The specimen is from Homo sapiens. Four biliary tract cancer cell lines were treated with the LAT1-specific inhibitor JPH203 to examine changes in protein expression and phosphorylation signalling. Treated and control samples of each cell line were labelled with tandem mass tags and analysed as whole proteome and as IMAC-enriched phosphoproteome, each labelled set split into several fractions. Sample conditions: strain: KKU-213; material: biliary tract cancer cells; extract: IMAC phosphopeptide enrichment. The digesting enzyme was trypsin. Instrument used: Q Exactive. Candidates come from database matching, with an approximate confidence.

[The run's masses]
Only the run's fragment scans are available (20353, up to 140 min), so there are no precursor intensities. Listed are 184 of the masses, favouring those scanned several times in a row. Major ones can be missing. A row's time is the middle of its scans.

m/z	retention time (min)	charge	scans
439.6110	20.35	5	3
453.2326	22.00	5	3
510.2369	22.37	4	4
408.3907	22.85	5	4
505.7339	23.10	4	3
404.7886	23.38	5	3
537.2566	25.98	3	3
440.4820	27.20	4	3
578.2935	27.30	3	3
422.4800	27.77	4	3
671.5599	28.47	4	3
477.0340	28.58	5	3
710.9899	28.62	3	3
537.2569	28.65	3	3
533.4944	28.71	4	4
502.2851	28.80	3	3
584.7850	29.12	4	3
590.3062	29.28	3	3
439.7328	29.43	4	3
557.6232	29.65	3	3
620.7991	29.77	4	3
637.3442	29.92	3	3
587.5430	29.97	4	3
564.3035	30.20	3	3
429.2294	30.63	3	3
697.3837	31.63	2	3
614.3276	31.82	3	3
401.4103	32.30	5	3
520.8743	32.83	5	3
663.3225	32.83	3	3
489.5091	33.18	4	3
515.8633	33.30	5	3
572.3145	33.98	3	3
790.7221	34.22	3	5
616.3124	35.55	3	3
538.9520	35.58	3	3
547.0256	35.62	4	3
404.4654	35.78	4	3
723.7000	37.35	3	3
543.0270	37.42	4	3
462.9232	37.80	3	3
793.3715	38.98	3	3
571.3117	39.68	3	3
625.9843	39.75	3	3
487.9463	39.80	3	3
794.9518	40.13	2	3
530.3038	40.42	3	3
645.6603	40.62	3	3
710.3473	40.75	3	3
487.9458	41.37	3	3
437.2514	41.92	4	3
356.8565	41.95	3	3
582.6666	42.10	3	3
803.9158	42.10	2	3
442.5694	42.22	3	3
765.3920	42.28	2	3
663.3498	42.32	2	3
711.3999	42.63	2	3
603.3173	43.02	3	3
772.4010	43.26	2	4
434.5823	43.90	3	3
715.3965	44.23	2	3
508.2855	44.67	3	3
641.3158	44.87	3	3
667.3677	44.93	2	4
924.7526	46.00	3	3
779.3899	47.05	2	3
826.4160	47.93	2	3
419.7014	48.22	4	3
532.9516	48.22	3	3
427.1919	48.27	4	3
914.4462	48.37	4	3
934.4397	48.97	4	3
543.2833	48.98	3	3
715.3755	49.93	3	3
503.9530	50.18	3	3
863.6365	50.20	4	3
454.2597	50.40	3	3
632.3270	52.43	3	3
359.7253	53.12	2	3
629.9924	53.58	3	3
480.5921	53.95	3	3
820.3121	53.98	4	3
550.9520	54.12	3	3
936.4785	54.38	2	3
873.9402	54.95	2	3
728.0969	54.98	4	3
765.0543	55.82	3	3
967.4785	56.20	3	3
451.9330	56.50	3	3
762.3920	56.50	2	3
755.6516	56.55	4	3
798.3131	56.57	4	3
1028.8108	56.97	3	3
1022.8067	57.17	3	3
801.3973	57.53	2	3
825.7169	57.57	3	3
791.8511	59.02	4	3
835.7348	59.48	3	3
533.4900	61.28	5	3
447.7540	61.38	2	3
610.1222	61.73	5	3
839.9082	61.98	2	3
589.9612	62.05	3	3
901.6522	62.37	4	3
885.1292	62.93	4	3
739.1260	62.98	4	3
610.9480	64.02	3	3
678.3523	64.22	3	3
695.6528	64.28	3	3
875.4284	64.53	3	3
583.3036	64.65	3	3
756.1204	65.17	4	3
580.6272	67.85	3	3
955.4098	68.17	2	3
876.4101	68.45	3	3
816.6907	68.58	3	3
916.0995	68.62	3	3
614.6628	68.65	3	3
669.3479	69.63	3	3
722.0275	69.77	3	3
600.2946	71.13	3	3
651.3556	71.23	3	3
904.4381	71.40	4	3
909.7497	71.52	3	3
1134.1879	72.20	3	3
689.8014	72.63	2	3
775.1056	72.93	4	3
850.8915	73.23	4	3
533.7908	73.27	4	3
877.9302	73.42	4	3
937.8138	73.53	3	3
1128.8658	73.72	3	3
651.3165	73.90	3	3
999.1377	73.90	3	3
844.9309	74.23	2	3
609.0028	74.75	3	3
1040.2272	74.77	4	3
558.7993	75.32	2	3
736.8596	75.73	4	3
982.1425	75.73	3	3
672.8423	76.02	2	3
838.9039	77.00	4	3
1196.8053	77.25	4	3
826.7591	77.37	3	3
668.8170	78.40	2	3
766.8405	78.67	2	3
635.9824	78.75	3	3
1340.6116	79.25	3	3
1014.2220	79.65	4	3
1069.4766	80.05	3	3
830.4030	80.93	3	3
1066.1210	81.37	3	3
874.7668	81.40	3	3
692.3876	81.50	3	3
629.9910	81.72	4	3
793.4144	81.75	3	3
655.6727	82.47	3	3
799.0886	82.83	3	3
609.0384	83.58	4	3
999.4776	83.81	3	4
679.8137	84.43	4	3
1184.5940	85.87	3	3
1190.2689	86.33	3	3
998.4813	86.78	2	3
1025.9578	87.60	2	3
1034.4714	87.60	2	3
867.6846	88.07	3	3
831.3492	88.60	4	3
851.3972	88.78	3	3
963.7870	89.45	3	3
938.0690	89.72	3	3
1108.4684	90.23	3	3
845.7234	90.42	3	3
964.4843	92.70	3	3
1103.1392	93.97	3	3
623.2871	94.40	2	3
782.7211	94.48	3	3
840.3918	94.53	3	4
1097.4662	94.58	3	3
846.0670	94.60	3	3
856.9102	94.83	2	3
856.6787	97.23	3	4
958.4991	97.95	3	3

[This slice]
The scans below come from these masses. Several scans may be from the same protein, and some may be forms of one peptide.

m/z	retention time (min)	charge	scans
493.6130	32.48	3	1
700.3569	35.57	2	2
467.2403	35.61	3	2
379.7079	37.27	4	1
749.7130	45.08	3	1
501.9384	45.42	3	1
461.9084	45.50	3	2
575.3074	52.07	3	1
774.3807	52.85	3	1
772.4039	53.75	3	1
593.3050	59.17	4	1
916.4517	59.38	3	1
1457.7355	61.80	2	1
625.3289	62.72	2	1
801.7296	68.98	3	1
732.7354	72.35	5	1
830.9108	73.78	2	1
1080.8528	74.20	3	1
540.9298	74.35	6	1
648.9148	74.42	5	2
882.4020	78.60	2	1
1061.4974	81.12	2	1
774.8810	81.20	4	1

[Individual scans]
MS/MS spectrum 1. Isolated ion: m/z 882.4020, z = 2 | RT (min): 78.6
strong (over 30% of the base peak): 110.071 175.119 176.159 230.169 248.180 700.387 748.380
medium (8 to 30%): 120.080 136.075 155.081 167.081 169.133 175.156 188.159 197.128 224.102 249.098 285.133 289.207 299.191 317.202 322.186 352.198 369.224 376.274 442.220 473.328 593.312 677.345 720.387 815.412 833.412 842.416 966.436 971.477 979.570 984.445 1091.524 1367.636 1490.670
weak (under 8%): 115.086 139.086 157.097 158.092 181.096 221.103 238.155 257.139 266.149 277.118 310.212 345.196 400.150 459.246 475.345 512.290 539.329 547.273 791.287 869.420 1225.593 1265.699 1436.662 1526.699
Call: (+229.16)-S(+79.97)FEFEDIQHFR
Confidence: very high
Peak assignments: 230.169 tag ion | 110.071 immonium H | 700.387 y5 | 175.119 y1 | 966.436 b6-H3PO4 | 120.080 immonium F | 442.220 y3-NH3 | 1091.524 y8 | 833.412 prec-H3PO4 2+ | 1367.636 y10 | 815.412 y6 | 322.186 y2 | 459.246 y3 | 158.092 y1-NH3

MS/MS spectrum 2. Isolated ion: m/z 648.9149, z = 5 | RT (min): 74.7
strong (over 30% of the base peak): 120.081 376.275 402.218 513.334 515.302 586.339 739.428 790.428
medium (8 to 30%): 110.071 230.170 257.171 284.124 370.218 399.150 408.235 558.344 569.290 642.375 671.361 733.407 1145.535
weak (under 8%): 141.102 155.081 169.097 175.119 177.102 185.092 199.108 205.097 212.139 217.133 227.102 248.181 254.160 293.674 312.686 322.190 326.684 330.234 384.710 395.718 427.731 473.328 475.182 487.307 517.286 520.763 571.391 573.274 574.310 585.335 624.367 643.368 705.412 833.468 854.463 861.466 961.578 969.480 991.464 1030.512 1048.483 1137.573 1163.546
Call: (+229.16)-GDLAFGAPGPRPPS(+79.97)PFDDPADDPEHK(+229.16)
Confidence: very high
Peak assignments: 586.339 b4 | 120.081 immonium F | 790.428 b6 | 376.275 y1 | 402.218 b2 | 515.302 b3 | 739.428 y4 | 513.334 y2 | 230.170 tag ion | 257.171 y2 2+ | 370.218 y4 2+ | 399.150 int DDPA | 110.071 immonium H | 733.407 b5 | 408.235 int PGPR | 558.344 a4 | 569.290 y8 2+ | 284.124 int DPA | 642.375 y3 | 861.466 b7 | 705.412 a5 | 487.307 a3 | 169.097 int AP | 155.081 int PG | 141.102 int AP-CO | 205.097 int FG | 199.108 int PE-CO | 427.731 y5 2+ | 833.468 a7 | 254.160 int PR | 624.367 y3-H2O | 312.686 y3-H2O 2+ | 475.182 int PFDD | 969.480 y6 | 854.463 y5 | 227.102 int PE | 1137.573 y8 | 177.102 int FG-CO | 520.763 y7 2+

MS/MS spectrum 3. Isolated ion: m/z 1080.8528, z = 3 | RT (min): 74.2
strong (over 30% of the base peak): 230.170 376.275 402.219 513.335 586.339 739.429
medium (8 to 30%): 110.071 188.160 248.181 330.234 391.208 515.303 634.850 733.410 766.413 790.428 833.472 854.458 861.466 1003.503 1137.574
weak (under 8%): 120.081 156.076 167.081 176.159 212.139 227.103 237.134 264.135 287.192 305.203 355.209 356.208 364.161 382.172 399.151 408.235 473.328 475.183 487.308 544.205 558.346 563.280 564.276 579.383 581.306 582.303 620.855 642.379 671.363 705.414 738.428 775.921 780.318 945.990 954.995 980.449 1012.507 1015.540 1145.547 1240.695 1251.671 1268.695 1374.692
Same neutral mass as scan 2, in a different charge state and at about the same time. The peaks in common include scan 2's b6, b7, y1, y2, y3, y4, y5 and y8.
Call: (+229.16)-GDLAFGAPGPRPPS(+79.97)PFDDPADDPEHK(+229.16)
Confidence: very high
Peak assignments: 739.429 y4 | 230.170 tag ion | 402.219 b2 | 376.275 y1 | 513.335 y2 | 586.339 b4 | 790.428 b6 | 861.466 b7 | 515.303 b3 | 110.071 immonium H | 1137.574 y8 | 766.413 b14-H3PO4 2+ | 833.472 a7 | 733.410 b5 | 1003.503 b18-H3PO4 2+ | 854.458 y5 | 634.850 b11 2+ | 705.414 a5 | 642.379 y3 | 558.346 a4 | 399.151 int DDPA | 487.308 a3 | 287.192 b1 | 945.990 b17-H3PO4 2+ | 1251.671 b11-NH3 | 408.235 int PGPR | 1240.695 a11 | 120.081 immonium F | 1015.540 b9 | 1268.695 b11 | 475.183 int PFDD | 364.161 int PEH | 227.103 int PE

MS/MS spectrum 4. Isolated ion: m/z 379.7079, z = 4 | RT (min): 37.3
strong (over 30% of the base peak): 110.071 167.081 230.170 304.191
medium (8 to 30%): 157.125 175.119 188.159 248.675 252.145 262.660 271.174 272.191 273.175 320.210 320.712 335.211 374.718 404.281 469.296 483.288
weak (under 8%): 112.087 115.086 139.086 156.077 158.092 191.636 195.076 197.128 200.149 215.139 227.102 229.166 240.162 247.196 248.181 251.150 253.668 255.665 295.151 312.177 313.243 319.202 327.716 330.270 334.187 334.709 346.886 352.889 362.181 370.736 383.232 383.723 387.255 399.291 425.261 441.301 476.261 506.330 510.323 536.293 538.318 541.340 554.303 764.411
Call: unidentified

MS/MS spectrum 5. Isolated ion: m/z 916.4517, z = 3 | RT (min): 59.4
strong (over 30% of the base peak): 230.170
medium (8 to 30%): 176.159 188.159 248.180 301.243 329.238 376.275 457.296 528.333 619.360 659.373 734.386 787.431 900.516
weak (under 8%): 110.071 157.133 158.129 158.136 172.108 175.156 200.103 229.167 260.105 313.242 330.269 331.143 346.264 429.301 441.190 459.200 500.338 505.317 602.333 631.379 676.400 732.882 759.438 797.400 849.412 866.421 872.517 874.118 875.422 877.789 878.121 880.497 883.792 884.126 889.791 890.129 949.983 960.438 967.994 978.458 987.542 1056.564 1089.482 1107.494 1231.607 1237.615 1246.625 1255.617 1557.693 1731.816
Call: (+229.16)-VQAMQISS(+79.97)EK(+229.16)EEDDNEK(+229.16)
Confidence: high
Close rivals: (+229.16)-VQAMQIS(+79.97)SEK(+229.16)EEDDNEK(+229.16), very low
Peak assignments (first sequence): 230.170 tag ion | 457.296 b2 | 329.238 b1 | 787.431 b5 | 528.333 b3 | 301.243 a1 | 619.360 y3 | 659.373 b4 | 376.275 y1 | 734.386 y4 | 900.516 b6 | 500.338 a3 | 759.438 a5 | 505.317 y2 | 331.143 int QAM | 884.126 prec-H3PO4 3+ isotope | 978.458 y6 | 849.412 y5 | 631.379 a4 | 429.301 a2 | 732.882 y8 2+ | 200.103 int QA | 1107.494 y7 | 872.517 a6 | 260.105 int MQ | 883.792 prec-H3PO4 3+ | 987.542 b7 | 797.400 y9 2+ | 602.333 y3-NH3 | 459.200 int QAMQ | 960.438 y6-H2O | 1089.482 y7-H2O | 172.108 int QA-CO | 1056.564 b8-H3PO4 | 875.422 y11-H3PO4 2+

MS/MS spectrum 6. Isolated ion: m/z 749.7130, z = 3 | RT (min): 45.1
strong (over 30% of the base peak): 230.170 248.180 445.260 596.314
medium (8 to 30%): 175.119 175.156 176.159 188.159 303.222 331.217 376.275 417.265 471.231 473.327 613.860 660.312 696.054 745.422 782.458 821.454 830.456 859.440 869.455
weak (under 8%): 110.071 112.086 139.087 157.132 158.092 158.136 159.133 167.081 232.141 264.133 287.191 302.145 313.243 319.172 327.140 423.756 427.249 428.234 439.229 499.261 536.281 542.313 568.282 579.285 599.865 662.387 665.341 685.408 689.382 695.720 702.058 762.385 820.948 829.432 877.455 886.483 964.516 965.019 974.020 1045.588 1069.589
Call: (+229.16)-TNPPTQK(+229.16)PPS(+79.97)PPM(+15.99)SGR picked at isotope +1
Confidence: very low
Close rivals: (+229.16)-TNPPT(+79.97)Q(+0.98)K(+229.16)PPSPPM(+15.99)SGR, very low; (+229.16)-TNPPT(+79.97)QK(+229.16)PPSPPM(+15.99)SGR picked at isotope +1, very low
Peak assignments (first sequence): 230.170 tag ion | 596.314 y6-CH4SO | 445.260 b2 | 331.217 b1 | 660.312 y6 | 417.265 a2 | 175.119 y1 | 303.222 a1 | 427.249 b2-H2O | 232.141 y2 | 158.092 y1-NH3 | 319.172 y3 | 499.261 y5-CH4SO | 112.086 immonium R-NH3 | 542.313 b3 | 302.145 y3-NH3 | 428.234 b2-NH3

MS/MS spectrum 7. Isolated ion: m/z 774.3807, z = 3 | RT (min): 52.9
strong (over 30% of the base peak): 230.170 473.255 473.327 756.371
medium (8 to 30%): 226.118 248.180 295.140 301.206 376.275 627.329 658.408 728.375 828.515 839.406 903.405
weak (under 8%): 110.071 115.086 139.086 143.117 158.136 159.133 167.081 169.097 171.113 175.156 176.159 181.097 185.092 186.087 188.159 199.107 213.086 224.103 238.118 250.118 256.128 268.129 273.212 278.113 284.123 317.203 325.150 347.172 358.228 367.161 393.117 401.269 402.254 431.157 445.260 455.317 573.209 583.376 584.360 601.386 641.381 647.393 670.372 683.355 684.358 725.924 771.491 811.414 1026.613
Call: (+229.16)-AGDPGEM(+15.99)PQS(+79.97)PTGLGQPK(+229.16)
Confidence: very high
Peak assignments: 473.327 y2 | 473.255 b3 | 230.170 tag ion | 756.371 b6 | 658.408 y4 | 376.275 y1 | 903.405 b7 | 839.406 b7-CH4SO | 627.329 b5 | 728.375 a6 | 226.118 int PQ | 301.206 b1 | 828.515 y6 | 171.113 int GL | 358.228 b2 | 584.360 y3-NH3 | 256.128 int PTG | 431.157 int PGEM(+15.99) | 238.118 int PTG-H2O | 1026.613 y8 | 284.123 int PGE | 641.381 y4-NH3 | 771.491 y5 | 273.212 a1 | 583.376 y3-H2O | 181.097 int PT-H2O | 601.386 y3 | 213.086 int DP | 199.107 int PT | 185.092 int DP-CO | 393.117 int PQS(+79.97) | 186.087 int GQ | 445.260 a3 | 143.117 int GL-CO | 455.317 y2-H2O

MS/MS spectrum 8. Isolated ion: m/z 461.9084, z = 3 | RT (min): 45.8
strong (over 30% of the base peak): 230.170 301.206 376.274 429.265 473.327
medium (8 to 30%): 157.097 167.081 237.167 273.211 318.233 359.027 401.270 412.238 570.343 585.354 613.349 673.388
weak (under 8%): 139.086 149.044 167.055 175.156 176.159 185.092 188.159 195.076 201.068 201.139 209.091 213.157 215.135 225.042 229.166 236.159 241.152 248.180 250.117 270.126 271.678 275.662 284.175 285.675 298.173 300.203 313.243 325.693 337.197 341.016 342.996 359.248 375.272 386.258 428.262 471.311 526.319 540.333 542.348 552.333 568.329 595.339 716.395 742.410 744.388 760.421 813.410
Call: (+229.16)-AQPSMS(+79.97)PK(+229.16)
Confidence: very high
Peak assignments: 429.265 b2 | 301.206 b1 | 376.274 y1 | 230.170 tag ion | 473.327 y2 | 401.270 a2 | 167.081 int PS-H2O | 273.211 a1 | 673.388 y4-H3PO4 | 613.349 b4 | 237.167 y2 2+ | 585.354 a4 | 412.238 b2-NH3 | 157.097 int PS-CO | 542.348 y3-H3PO4 | 595.339 b4-H2O | 526.319 b3 | 760.421 y5-H3PO4 | 185.092 int PS | 359.248 y1-NH3 | 271.678 y3-H3PO4 2+ | 813.410 b6-H3PO4 | 716.395 a5 | 337.197 y4-H3PO4 2+ | 744.388 b5

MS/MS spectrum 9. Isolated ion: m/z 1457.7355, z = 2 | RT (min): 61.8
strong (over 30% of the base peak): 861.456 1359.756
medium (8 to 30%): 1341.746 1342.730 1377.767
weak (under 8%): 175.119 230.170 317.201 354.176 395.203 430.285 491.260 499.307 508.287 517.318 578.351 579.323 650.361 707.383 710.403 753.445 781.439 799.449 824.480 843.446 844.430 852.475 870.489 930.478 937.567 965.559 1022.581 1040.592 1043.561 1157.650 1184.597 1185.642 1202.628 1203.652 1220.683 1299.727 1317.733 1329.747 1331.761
Call: (+229.16)-FMAANPS(+79.97)K(+229.16)ISYEPITTT(+79.97)LRR
Confidence: very low
Close rivals: (+229.16)-FMAANPS(+79.97)K(+229.16)ISYEPITT(+79.97)TLRR, very low; (+229.16)-FMAANPS(+79.97)K(+229.16)ISYEPIT(+79.97)TTLRR, very low; (+229.16)-FMAANPS(+79.97)K(+229.16)IS(+79.97)YEPITTTLRR, very low
Peak assignments (first sequence): 861.456 b6 | 175.119 y1 | 579.323 b3 | 930.478 b7-H3PO4 | 508.287 b2 | 844.430 b6-NH3 | 650.361 b4 | 843.446 b6-H2O

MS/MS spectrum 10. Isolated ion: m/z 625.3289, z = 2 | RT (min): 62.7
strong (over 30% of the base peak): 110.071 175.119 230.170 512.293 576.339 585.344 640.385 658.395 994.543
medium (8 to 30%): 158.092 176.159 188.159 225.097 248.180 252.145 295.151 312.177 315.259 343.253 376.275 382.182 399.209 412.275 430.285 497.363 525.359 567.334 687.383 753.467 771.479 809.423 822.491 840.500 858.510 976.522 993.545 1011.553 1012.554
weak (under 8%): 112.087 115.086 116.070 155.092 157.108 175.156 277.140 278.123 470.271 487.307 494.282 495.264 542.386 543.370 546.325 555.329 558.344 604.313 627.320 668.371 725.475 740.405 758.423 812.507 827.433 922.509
Call: (+229.16)-LS(+79.97)LDLSHR
Confidence: very high
Peak assignments: 230.170 tag ion | 175.119 y1 | 512.293 y4 | 110.071 immonium H | 640.385 b4-H3PO4 | 576.339 prec-H3PO4 2+ | 412.275 b2-H3PO4 | 840.500 b6-H3PO4 | 315.259 a1 | 343.253 b1 | 809.423 y7-H3PO4 | 158.092 y1-NH3 | 225.097 int SH | 295.151 y2-NH3 | 753.467 b5-H3PO4 | 399.209 y3 | 525.359 b3-H3PO4 | 382.182 y3-NH3 | 312.177 y2 | 494.282 y4-H2O | 495.264 y4-NH3 | 740.405 y6 | 112.087 immonium R-NH3 | 627.320 y5 | 157.108 y1-H2O

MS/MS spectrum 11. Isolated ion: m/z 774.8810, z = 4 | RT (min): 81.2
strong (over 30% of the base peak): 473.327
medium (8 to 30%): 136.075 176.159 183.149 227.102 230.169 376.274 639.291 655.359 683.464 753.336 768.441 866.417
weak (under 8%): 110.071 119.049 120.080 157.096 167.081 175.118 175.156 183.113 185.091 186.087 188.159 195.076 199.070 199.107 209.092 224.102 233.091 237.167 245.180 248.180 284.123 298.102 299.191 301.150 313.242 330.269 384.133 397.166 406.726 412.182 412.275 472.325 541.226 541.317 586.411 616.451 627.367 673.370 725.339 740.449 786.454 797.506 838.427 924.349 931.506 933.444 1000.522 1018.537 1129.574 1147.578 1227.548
Call: (+229.16)-S(+79.97)LENIYSEPEGQEC(+57.02)GPSINPLPK(+229.16)
Confidence: very high
Peak assignments: 473.327 y2 | 136.075 immonium Y | 230.169 tag ion | 753.336 b4 | 683.464 y4 | 866.417 b5 | 376.274 y1 | 227.102 int EP | 655.359 b4-H3PO4 | 768.441 b5-H3PO4 | 639.291 b3 | 412.275 b2-H3PO4 | 838.427 a5 | 412.182 int PEGQ | 541.317 b3-H3PO4 | 199.107 int EP-CO | 284.123 int PEG | 797.506 y5 | 541.226 int PEGQE | 167.081 int PS-H2O | 1147.578 b8-H3PO4 | 186.087 int GQ | 586.411 y3 | 185.091 int PS | 931.506 b6-H3PO4 | 1227.548 b8-H2O | 237.167 y2 2+ | 209.092 int EP-H2O | 1018.537 b7-H3PO4 | 397.166 b1 | 725.339 a4 | 157.096 int PS-CO

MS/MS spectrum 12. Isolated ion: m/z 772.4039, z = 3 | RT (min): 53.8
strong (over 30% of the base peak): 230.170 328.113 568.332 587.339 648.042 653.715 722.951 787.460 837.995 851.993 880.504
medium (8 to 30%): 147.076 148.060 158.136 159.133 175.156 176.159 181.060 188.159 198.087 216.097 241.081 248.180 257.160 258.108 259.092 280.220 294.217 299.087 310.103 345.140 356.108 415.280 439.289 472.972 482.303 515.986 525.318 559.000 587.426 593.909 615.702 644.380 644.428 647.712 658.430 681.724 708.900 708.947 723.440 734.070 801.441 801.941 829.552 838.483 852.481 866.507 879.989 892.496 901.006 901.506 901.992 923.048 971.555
Call: no confident match

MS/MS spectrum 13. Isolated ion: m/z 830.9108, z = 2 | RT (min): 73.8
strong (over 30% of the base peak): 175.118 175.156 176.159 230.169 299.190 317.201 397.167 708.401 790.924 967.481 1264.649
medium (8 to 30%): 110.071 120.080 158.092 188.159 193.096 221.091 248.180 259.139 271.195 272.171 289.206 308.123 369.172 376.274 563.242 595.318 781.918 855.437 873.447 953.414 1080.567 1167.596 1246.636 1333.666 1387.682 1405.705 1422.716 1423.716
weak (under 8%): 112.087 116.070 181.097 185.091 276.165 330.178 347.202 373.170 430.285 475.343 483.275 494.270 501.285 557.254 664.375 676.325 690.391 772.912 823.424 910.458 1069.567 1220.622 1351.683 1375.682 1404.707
Call: (+229.16)-S(+79.97)PSLGSDLTFATR
Confidence: very high
Peak assignments: 230.169 tag ion | 708.401 y6 | 1264.649 y12 | 175.118 y1 | 397.167 b1 | 967.481 y9 | 120.080 immonium F | 781.918 prec-H3PO4 2+ | 1167.596 y11 | 855.437 b7-H3PO4 | 158.092 y1-NH3 | 1080.567 y10 | 1246.636 y12-H2O | 259.139 y2-NH3 | 369.172 a1 | 595.318 y5 | 953.414 b7 | 563.242 b3-H2O | 494.270 y4 | 347.202 y3 | 823.424 y7 | 557.254 int PSLGSD | 276.165 y2 | 910.458 y8 | 1069.567 b9-H3PO4 | 676.325 b4-H2O | 690.391 y6-H2O | 330.178 y3-NH3 | 185.091 int PS | 373.170 int LGSD | 483.275 b3-H3PO4 | 112.087 immonium R-NH3

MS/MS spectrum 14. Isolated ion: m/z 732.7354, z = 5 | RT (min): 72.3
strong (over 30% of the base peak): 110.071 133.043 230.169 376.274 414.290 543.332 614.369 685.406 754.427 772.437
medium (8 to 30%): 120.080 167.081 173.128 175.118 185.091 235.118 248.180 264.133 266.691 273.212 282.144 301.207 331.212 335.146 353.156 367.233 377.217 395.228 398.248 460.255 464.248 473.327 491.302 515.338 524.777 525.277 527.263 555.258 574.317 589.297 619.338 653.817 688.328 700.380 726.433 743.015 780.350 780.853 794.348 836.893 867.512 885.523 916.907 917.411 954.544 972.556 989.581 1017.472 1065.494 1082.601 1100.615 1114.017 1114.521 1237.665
Call: (+229.16)-ALEAASLSQHPPS(+79.97)LC(+57.02)ISDS(+79.97)EEEEEERK(+229.16)
Confidence: low
Close rivals: (+229.16)-ALEAASLSQHPPSLC(+57.02)IS(+79.97)DS(+79.97)EEEEEERK(+229.16), low; (+229.16)-ALEAASLSQHPPS(+79.97)LC(+57.02)IS(+79.97)DSEEEEEERK(+229.16), very low
Peak assignments (first sequence): 543.332 b3 | 614.369 b4 | 230.169 tag ion | 110.071 immonium H | 685.406 b5 | 772.437 b6 | 376.274 y1 | 414.290 b2 | 754.427 b6-H2O | 133.043 immonium C(cam) | 688.328 y9-H3PO4 2+ | 301.207 b1 | 331.212 y3 2+ | 589.297 y7 2+ | 1100.615 b9 | 1082.601 b9-H2O | 972.556 b8 | 1237.665 b10 | 266.691 y2 2+ | 353.156 int SQH | 515.338 a3 | 885.523 b7 | 235.118 int HP | 867.512 b7-H2O | 653.817 y8 2+ | 619.338 b10 2+ | 273.212 a1 | 335.146 int SQH-H2O | 460.255 y5 2+ | 524.777 y6 2+ | 954.544 b8-H2O

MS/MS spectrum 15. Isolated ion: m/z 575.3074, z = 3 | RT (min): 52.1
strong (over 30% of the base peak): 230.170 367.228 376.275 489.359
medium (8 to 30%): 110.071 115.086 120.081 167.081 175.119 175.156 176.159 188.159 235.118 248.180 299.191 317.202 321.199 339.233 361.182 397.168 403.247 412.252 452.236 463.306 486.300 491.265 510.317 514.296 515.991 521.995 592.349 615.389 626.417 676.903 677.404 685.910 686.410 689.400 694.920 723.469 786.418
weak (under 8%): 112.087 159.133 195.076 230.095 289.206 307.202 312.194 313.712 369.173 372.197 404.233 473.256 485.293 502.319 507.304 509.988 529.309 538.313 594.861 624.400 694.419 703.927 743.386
Call: (+229.16)-S(+79.97)PARIS(+79.97)PHIK(+229.16)
Confidence: very high
Peak assignments: 230.170 tag ion | 376.275 y1 | 489.359 y2 | 110.071 immonium H | 723.469 y4 | 626.417 y3 | 397.168 b1 | 361.182 b4 2+ | 615.389 y9-H3PO4 2+ | 452.236 b6-H3PO4 2+ | 313.712 y3 2+ | 112.087 immonium R-NH3 | 312.194 b4-H3PO4 2+ | 369.173 a1

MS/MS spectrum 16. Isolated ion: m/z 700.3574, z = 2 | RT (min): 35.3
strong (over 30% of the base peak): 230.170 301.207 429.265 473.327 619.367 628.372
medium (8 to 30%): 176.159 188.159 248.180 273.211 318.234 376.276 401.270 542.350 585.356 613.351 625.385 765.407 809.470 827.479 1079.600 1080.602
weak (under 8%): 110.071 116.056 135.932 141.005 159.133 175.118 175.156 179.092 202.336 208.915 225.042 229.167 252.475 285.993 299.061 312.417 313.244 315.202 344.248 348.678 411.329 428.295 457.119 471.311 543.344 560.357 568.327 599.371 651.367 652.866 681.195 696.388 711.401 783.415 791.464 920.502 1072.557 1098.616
Compared with scan 8, the neutral mass is about 16.00 Da heavier. The peaks in common include scan 8's b1, b2, b4, y1 and y2.
Call: (+229.16)-AQPSM(+15.99)S(+79.97)PK(+229.16)
Confidence: high
Close rivals: (+229.16)-AQPS(+79.97)M(+15.99)SPK(+229.16), very low
Peak assignments (first sequence): 230.170 tag ion | 473.327 y2 | 429.265 b2 | 301.207 b1 | 273.211 a1 | 401.270 a2 | 376.276 y1 | 613.351 b4 | 585.356 a4 | 542.350 y3-H3PO4 | 651.367 prec-H3PO4 2+ | 696.388 b5-CH4SO

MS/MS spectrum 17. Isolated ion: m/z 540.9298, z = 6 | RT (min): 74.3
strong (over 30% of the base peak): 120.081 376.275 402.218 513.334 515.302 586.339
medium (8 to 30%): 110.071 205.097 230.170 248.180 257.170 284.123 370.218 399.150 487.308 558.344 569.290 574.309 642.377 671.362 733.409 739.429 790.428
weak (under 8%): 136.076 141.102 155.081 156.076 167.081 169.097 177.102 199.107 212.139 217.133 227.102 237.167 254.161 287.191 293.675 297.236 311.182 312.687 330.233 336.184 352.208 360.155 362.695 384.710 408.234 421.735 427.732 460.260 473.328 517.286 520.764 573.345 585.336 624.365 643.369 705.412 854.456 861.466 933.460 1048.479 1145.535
Same neutral mass as scan 3, at another charge and at about the same time. The peaks in common include scan 3's b5, b6, b7, y1, y2, y3, y4 and y5.
Call: (+229.16)-GDLAFGAPGPRPPS(+79.97)PFDDPADDPEHK(+229.16)
Confidence: very high
Peak assignments: 120.081 immonium F | 586.339 b4 | 402.218 b2 | 376.275 y1 | 515.302 b3 | 513.334 y2 | 230.170 tag ion | 257.170 y2 2+ | 739.429 y4 | 790.428 b6 | 110.071 immonium H | 370.218 y4 2+ | 399.150 int DDPA | 558.344 a4 | 487.308 a3 | 569.290 y8 2+ | 205.097 int FG | 733.409 b5 | 642.377 y3 | 284.123 int DPA | 408.234 int PGPR | 141.102 int AP-CO | 155.081 int PG | 169.097 int AP | 199.107 int PE-CO | 254.161 int PR | 227.102 int PE | 312.687 y3-H2O 2+ | 520.764 y7 2+ | 624.365 y3-H2O | 861.466 b7 | 311.182 int GPR | 177.102 int FG-CO | 427.732 y5 2+ | 287.191 b1 | 854.456 y5 | 705.412 a5 | 360.155 int PFD

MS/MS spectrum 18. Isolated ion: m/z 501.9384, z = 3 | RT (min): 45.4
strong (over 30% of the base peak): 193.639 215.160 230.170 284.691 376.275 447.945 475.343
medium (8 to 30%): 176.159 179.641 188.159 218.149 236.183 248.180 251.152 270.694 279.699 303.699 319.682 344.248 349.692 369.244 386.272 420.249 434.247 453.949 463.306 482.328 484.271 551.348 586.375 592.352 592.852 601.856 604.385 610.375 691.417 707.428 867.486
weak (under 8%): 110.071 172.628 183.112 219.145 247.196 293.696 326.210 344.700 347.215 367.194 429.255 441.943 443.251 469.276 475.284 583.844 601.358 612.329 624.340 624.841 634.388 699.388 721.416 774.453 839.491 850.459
Call: (+229.16)-RLS(+79.97)M(+15.99)SEVK(+229.16)
Confidence: very high
Peak assignments: 376.275 y1 | 230.170 tag ion | 475.343 y2 | 193.639 b1 2+ | 284.691 b3-H3PO4 2+ | 604.385 y3 | 691.417 y4 | 482.328 b2-NH3 | 586.375 y3-H2O | 386.272 b1 | 469.276 prec-H3PO4 3+ | 774.453 y5-CH4SO

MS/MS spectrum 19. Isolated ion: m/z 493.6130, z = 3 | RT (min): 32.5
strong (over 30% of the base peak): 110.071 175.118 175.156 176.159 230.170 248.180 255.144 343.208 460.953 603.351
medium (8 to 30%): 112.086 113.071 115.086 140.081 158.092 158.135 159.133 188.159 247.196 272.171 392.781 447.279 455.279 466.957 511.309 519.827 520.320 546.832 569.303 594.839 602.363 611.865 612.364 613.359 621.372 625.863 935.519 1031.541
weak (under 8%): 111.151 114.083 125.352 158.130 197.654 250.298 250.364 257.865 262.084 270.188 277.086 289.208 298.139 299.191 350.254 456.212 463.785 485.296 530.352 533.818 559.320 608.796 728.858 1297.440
Call: (+229.16)-S(+79.97)RK(+229.16)PEAPR
Confidence: very high
Peak assignments: 230.170 tag ion | 460.953 prec-H3PO4 3+ | 175.118 y1 | 255.144 y2-NH3 | 343.208 y3 | 112.086 immonium R-NH3 | 569.303 y5 | 272.171 y2 | 158.092 y1-NH3 | 519.827 b5-H3PO4 2+ | 463.785 y6 2+ | 298.139 int PEA

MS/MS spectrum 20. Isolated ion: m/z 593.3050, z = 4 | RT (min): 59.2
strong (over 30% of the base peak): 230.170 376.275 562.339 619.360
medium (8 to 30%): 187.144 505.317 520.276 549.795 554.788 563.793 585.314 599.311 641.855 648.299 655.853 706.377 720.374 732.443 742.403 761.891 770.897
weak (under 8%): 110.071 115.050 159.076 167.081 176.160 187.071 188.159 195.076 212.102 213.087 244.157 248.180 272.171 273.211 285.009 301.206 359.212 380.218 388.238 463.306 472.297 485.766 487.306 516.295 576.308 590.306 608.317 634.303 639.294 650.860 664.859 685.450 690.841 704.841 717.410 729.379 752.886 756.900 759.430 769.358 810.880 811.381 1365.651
Call: (+229.16)-ASQSRPNS(+79.97)SALETLGGEK(+229.16)
Confidence: high
Close rivals: (+229.16)-ASQSRPNSS(+79.97)ALETLGGEK(+229.16), very low
Peak assignments (first sequence): 619.360 y4 | 376.275 y1 | 230.170 tag ion | 562.339 y3 | 599.311 b10-H3PO4 2+ | 585.314 b4-H2O | 563.793 b9-H3PO4 2+ | 720.374 b12-H3PO4 2+ | 655.853 b11-H3PO4 2+ | 520.276 b8-H3PO4 2+ | 505.317 y2 | 742.403 b5-NH3 | 648.299 b10 2+ | 770.897 b13-H3PO4 2+ | 732.443 y5 | 380.218 b5 2+ | 244.157 y2-H2O 2+ | 301.206 b1 | 487.306 y2-H2O | 639.294 b10-H2O 2+ | 485.766 b7 2+ | 759.430 b5 | 704.841 b11 2+ | 811.381 b13-H2O 2+ isotope | 516.295 b3 | 273.211 a1 | 212.102 int PN | 769.358 b12 2+ | 159.076 int SA | 810.880 b13-H2O 2+ | 388.238 b2 | 115.050 int GG | 187.071 int GE

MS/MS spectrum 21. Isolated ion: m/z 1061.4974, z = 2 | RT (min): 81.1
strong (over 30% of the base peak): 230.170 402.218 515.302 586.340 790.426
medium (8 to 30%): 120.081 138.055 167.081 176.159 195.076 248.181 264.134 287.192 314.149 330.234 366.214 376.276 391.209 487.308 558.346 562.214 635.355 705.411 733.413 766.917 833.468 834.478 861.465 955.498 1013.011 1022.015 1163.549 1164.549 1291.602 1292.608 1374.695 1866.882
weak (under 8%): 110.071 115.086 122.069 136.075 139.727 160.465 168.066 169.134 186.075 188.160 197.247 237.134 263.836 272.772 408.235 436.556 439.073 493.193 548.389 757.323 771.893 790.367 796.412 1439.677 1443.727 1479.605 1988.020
Relative to scan 17, the neutral mass is about 1118.55 Da lighter. Recurring here: that scan's b1, b2, b3, b4, b5, b6 and b7.
Call: (+229.16)-GDLAFGAPGPRPPS(+79.97)PFDD
Confidence: very high
Peak assignments: 402.218 b2 | 230.170 tag ion | 586.340 b4 | 515.302 b3 | 790.426 b6 | 861.465 b7 | 120.081 immonium F | 558.346 a4 | 733.413 b5 | 287.192 b1 | 487.308 a3 | 705.411 a5 | 1164.549 y11-H3PO4 isotope | 1163.549 y11-H3PO4 | 833.468 a7 | 1292.608 y13-H3PO4 isotope | 562.214 y5-H3PO4 | 1291.602 y13-H3PO4 | 408.235 int PGPR | 493.193 y4

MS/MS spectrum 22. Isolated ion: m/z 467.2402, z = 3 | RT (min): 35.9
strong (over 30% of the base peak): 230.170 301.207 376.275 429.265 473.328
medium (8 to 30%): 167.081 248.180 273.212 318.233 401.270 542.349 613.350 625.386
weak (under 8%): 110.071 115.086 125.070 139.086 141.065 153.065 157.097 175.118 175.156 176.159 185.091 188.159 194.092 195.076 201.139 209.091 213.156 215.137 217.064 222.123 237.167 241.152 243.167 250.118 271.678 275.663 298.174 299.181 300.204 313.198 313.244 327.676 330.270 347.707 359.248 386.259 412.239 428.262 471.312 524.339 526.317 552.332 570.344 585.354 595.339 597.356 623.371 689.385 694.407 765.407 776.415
Same neutral mass as scan 16, in a different charge state. Shared peaks include scan 16's b1, b2, b4, y1 and y2.
Call: (+229.16)-AQPSM(+15.99)S(+79.97)PK(+229.16)
Confidence: very high
Peak assignments: 429.265 b2 | 230.170 tag ion | 301.207 b1 | 376.275 y1 | 473.328 y2 | 401.270 a2 | 273.212 a1 | 167.081 int PS-H2O | 613.350 b4 | 542.349 y3-H3PO4 | 157.097 int PS-CO | 412.239 b2-NH3 | 585.354 a4 | 237.167 y2 2+ | 595.339 b4-H2O | 526.317 b3 | 689.385 y4-H3PO4 | 185.091 int PS | 271.678 y3-H3PO4 2+ | 359.248 y1-NH3 | 776.415 y5-H3PO4

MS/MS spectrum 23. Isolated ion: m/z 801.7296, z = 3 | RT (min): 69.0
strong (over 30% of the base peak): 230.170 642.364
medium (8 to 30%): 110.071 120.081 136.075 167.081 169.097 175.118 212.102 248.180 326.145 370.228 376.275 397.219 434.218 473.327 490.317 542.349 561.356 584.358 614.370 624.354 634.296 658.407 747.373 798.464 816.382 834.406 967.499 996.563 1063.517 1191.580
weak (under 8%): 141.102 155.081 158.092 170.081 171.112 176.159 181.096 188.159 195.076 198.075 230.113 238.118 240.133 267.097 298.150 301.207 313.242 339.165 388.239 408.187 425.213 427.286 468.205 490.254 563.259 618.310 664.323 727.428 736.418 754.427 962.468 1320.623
Call: (+229.16)-AS(+79.97)PVTSPAAAFPTAS(+79.97)PANK(+229.16)
Confidence: low
Close rivals: (+229.16)-ASPVTS(+79.97)PAAAFPTAS(+79.97)PANK(+229.16), very low; (+229.16)-ASPVT(+79.97)SPAAAFPTAS(+79.97)PANK(+229.16), very low
Peak assignments (first sequence): 230.170 tag ion | 658.407 y4 | 376.275 y1 | 120.081 immonium F | 370.228 b2-H3PO4 | 490.317 y2 | 996.563 y8-H3PO4 | 561.356 y3 | 798.464 y6-H3PO4 | 664.323 b4 | 754.427 b6-H3PO4 | 727.428 y5-H3PO4 | 468.205 b2 | 240.133 int PAA | 301.207 b1

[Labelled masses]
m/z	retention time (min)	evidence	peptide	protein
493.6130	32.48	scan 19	(+229.16)-S(+79.97)RK(+229.16)PEAPR	CENPA
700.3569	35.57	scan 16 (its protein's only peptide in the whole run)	(+229.16)-AQPSM(+15.99)S(+79.97)PK(+229.16) (site uncertain)	ZNF622 (rests on one peptide)
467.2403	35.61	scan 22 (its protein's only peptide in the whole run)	(+229.16)-AQPSM(+15.99)S(+79.97)PK(+229.16)	ZNF622 (rests on one peptide)
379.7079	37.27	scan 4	no label	-
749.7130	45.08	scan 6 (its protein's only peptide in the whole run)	(+229.16)-TNPPTQK(+229.16)PPS(+79.97)PPM(+15.99)SGR picked at isotope +1 (modification uncertain)	ABI1 (rests on one peptide)
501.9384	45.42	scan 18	(+229.16)-RLS(+79.97)M(+15.99)SEVK(+229.16)	DLG5
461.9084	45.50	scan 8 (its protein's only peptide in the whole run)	(+229.16)-AQPSMS(+79.97)PK(+229.16)	ZNF622 (rests on one peptide)
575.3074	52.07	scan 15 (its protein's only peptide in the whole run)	(+229.16)-S(+79.97)PARIS(+79.97)PHIK(+229.16)	ARID4A (rests on one peptide)
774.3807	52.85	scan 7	(+229.16)-AGDPGEM(+15.99)PQS(+79.97)PTGLGQPK(+229.16)	BAZ2A
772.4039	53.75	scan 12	no label	-
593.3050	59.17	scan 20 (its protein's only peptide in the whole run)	(+229.16)-ASQSRPNS(+79.97)SALETLGGEK(+229.16) (site uncertain)	STK10 (rests on one peptide)
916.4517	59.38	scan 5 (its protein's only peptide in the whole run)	(+229.16)-VQAMQISS(+79.97)EK(+229.16)EEDDNEK(+229.16) (site uncertain)	CDV3 (rests on one peptide)
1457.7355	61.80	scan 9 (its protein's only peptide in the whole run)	(+229.16)-FMAANPS(+79.97)K(+229.16)ISYEPITTT(+79.97)LRR (only a guess)	SCN5A, if the peptide is right (rests on one peptide)
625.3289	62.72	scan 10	(+229.16)-LS(+79.97)LDLSHR	DLG5
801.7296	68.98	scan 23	(+229.16)-AS(+79.97)PVTSPAAAFPTAS(+79.97)PANK(+229.16) (site uncertain)	BAZ2A
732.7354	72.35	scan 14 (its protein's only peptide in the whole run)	(+229.16)-ALEAASLSQHPPS(+79.97)LC(+57.02)ISDS(+79.97)EEEEEERK(+229.16) (site uncertain)	RRP8 (rests on one peptide)
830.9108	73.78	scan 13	(+229.16)-S(+79.97)PSLGSDLTFATR	SNTB2
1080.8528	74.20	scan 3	(+229.16)-GDLAFGAPGPRPPS(+79.97)PFDDPADDPEHK(+229.16)	MED12
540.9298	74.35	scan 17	(+229.16)-GDLAFGAPGPRPPS(+79.97)PFDDPADDPEHK(+229.16)	MED12
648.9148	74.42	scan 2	(+229.16)-GDLAFGAPGPRPPS(+79.97)PFDDPADDPEHK(+229.16)	MED12
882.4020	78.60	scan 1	(+229.16)-S(+79.97)FEFEDIQHFR	DENND2C
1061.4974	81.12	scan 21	(+229.16)-GDLAFGAPGPRPPS(+79.97)PFDD	MED12
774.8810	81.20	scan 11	(+229.16)-S(+79.97)LENIYSEPEGQEC(+57.02)GPSINPLPK(+229.16)	DENND2C

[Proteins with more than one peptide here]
- Scans 1 and 11: 2 peptides of DENN domain-containing protein 2C (DENND2C, Q68D51). These scans cover residues 190-212 and 271-281 of its 928 residues.
- Scans 2, 3, 17 and 21: 2 peptides of Mediator of RNA polymerase II transcription subunit 12 (MED12, Q93074). These scans cover residues 622-647 of its 2177 residues.
- Scans 7 and 23: 2 peptides of Bromodomain adjacent to zinc finger domain protein 2A (BAZ2A, Q9UIF9). These scans cover residues 495-513 and 1388-1405 of its 1905 residues.
- Scans 10 and 18: 2 peptides of Disks large homolog 5 (DLG5, Q8TDM6). These scans cover residues 1231-1238 and 1664-1671 of its 1919 residues.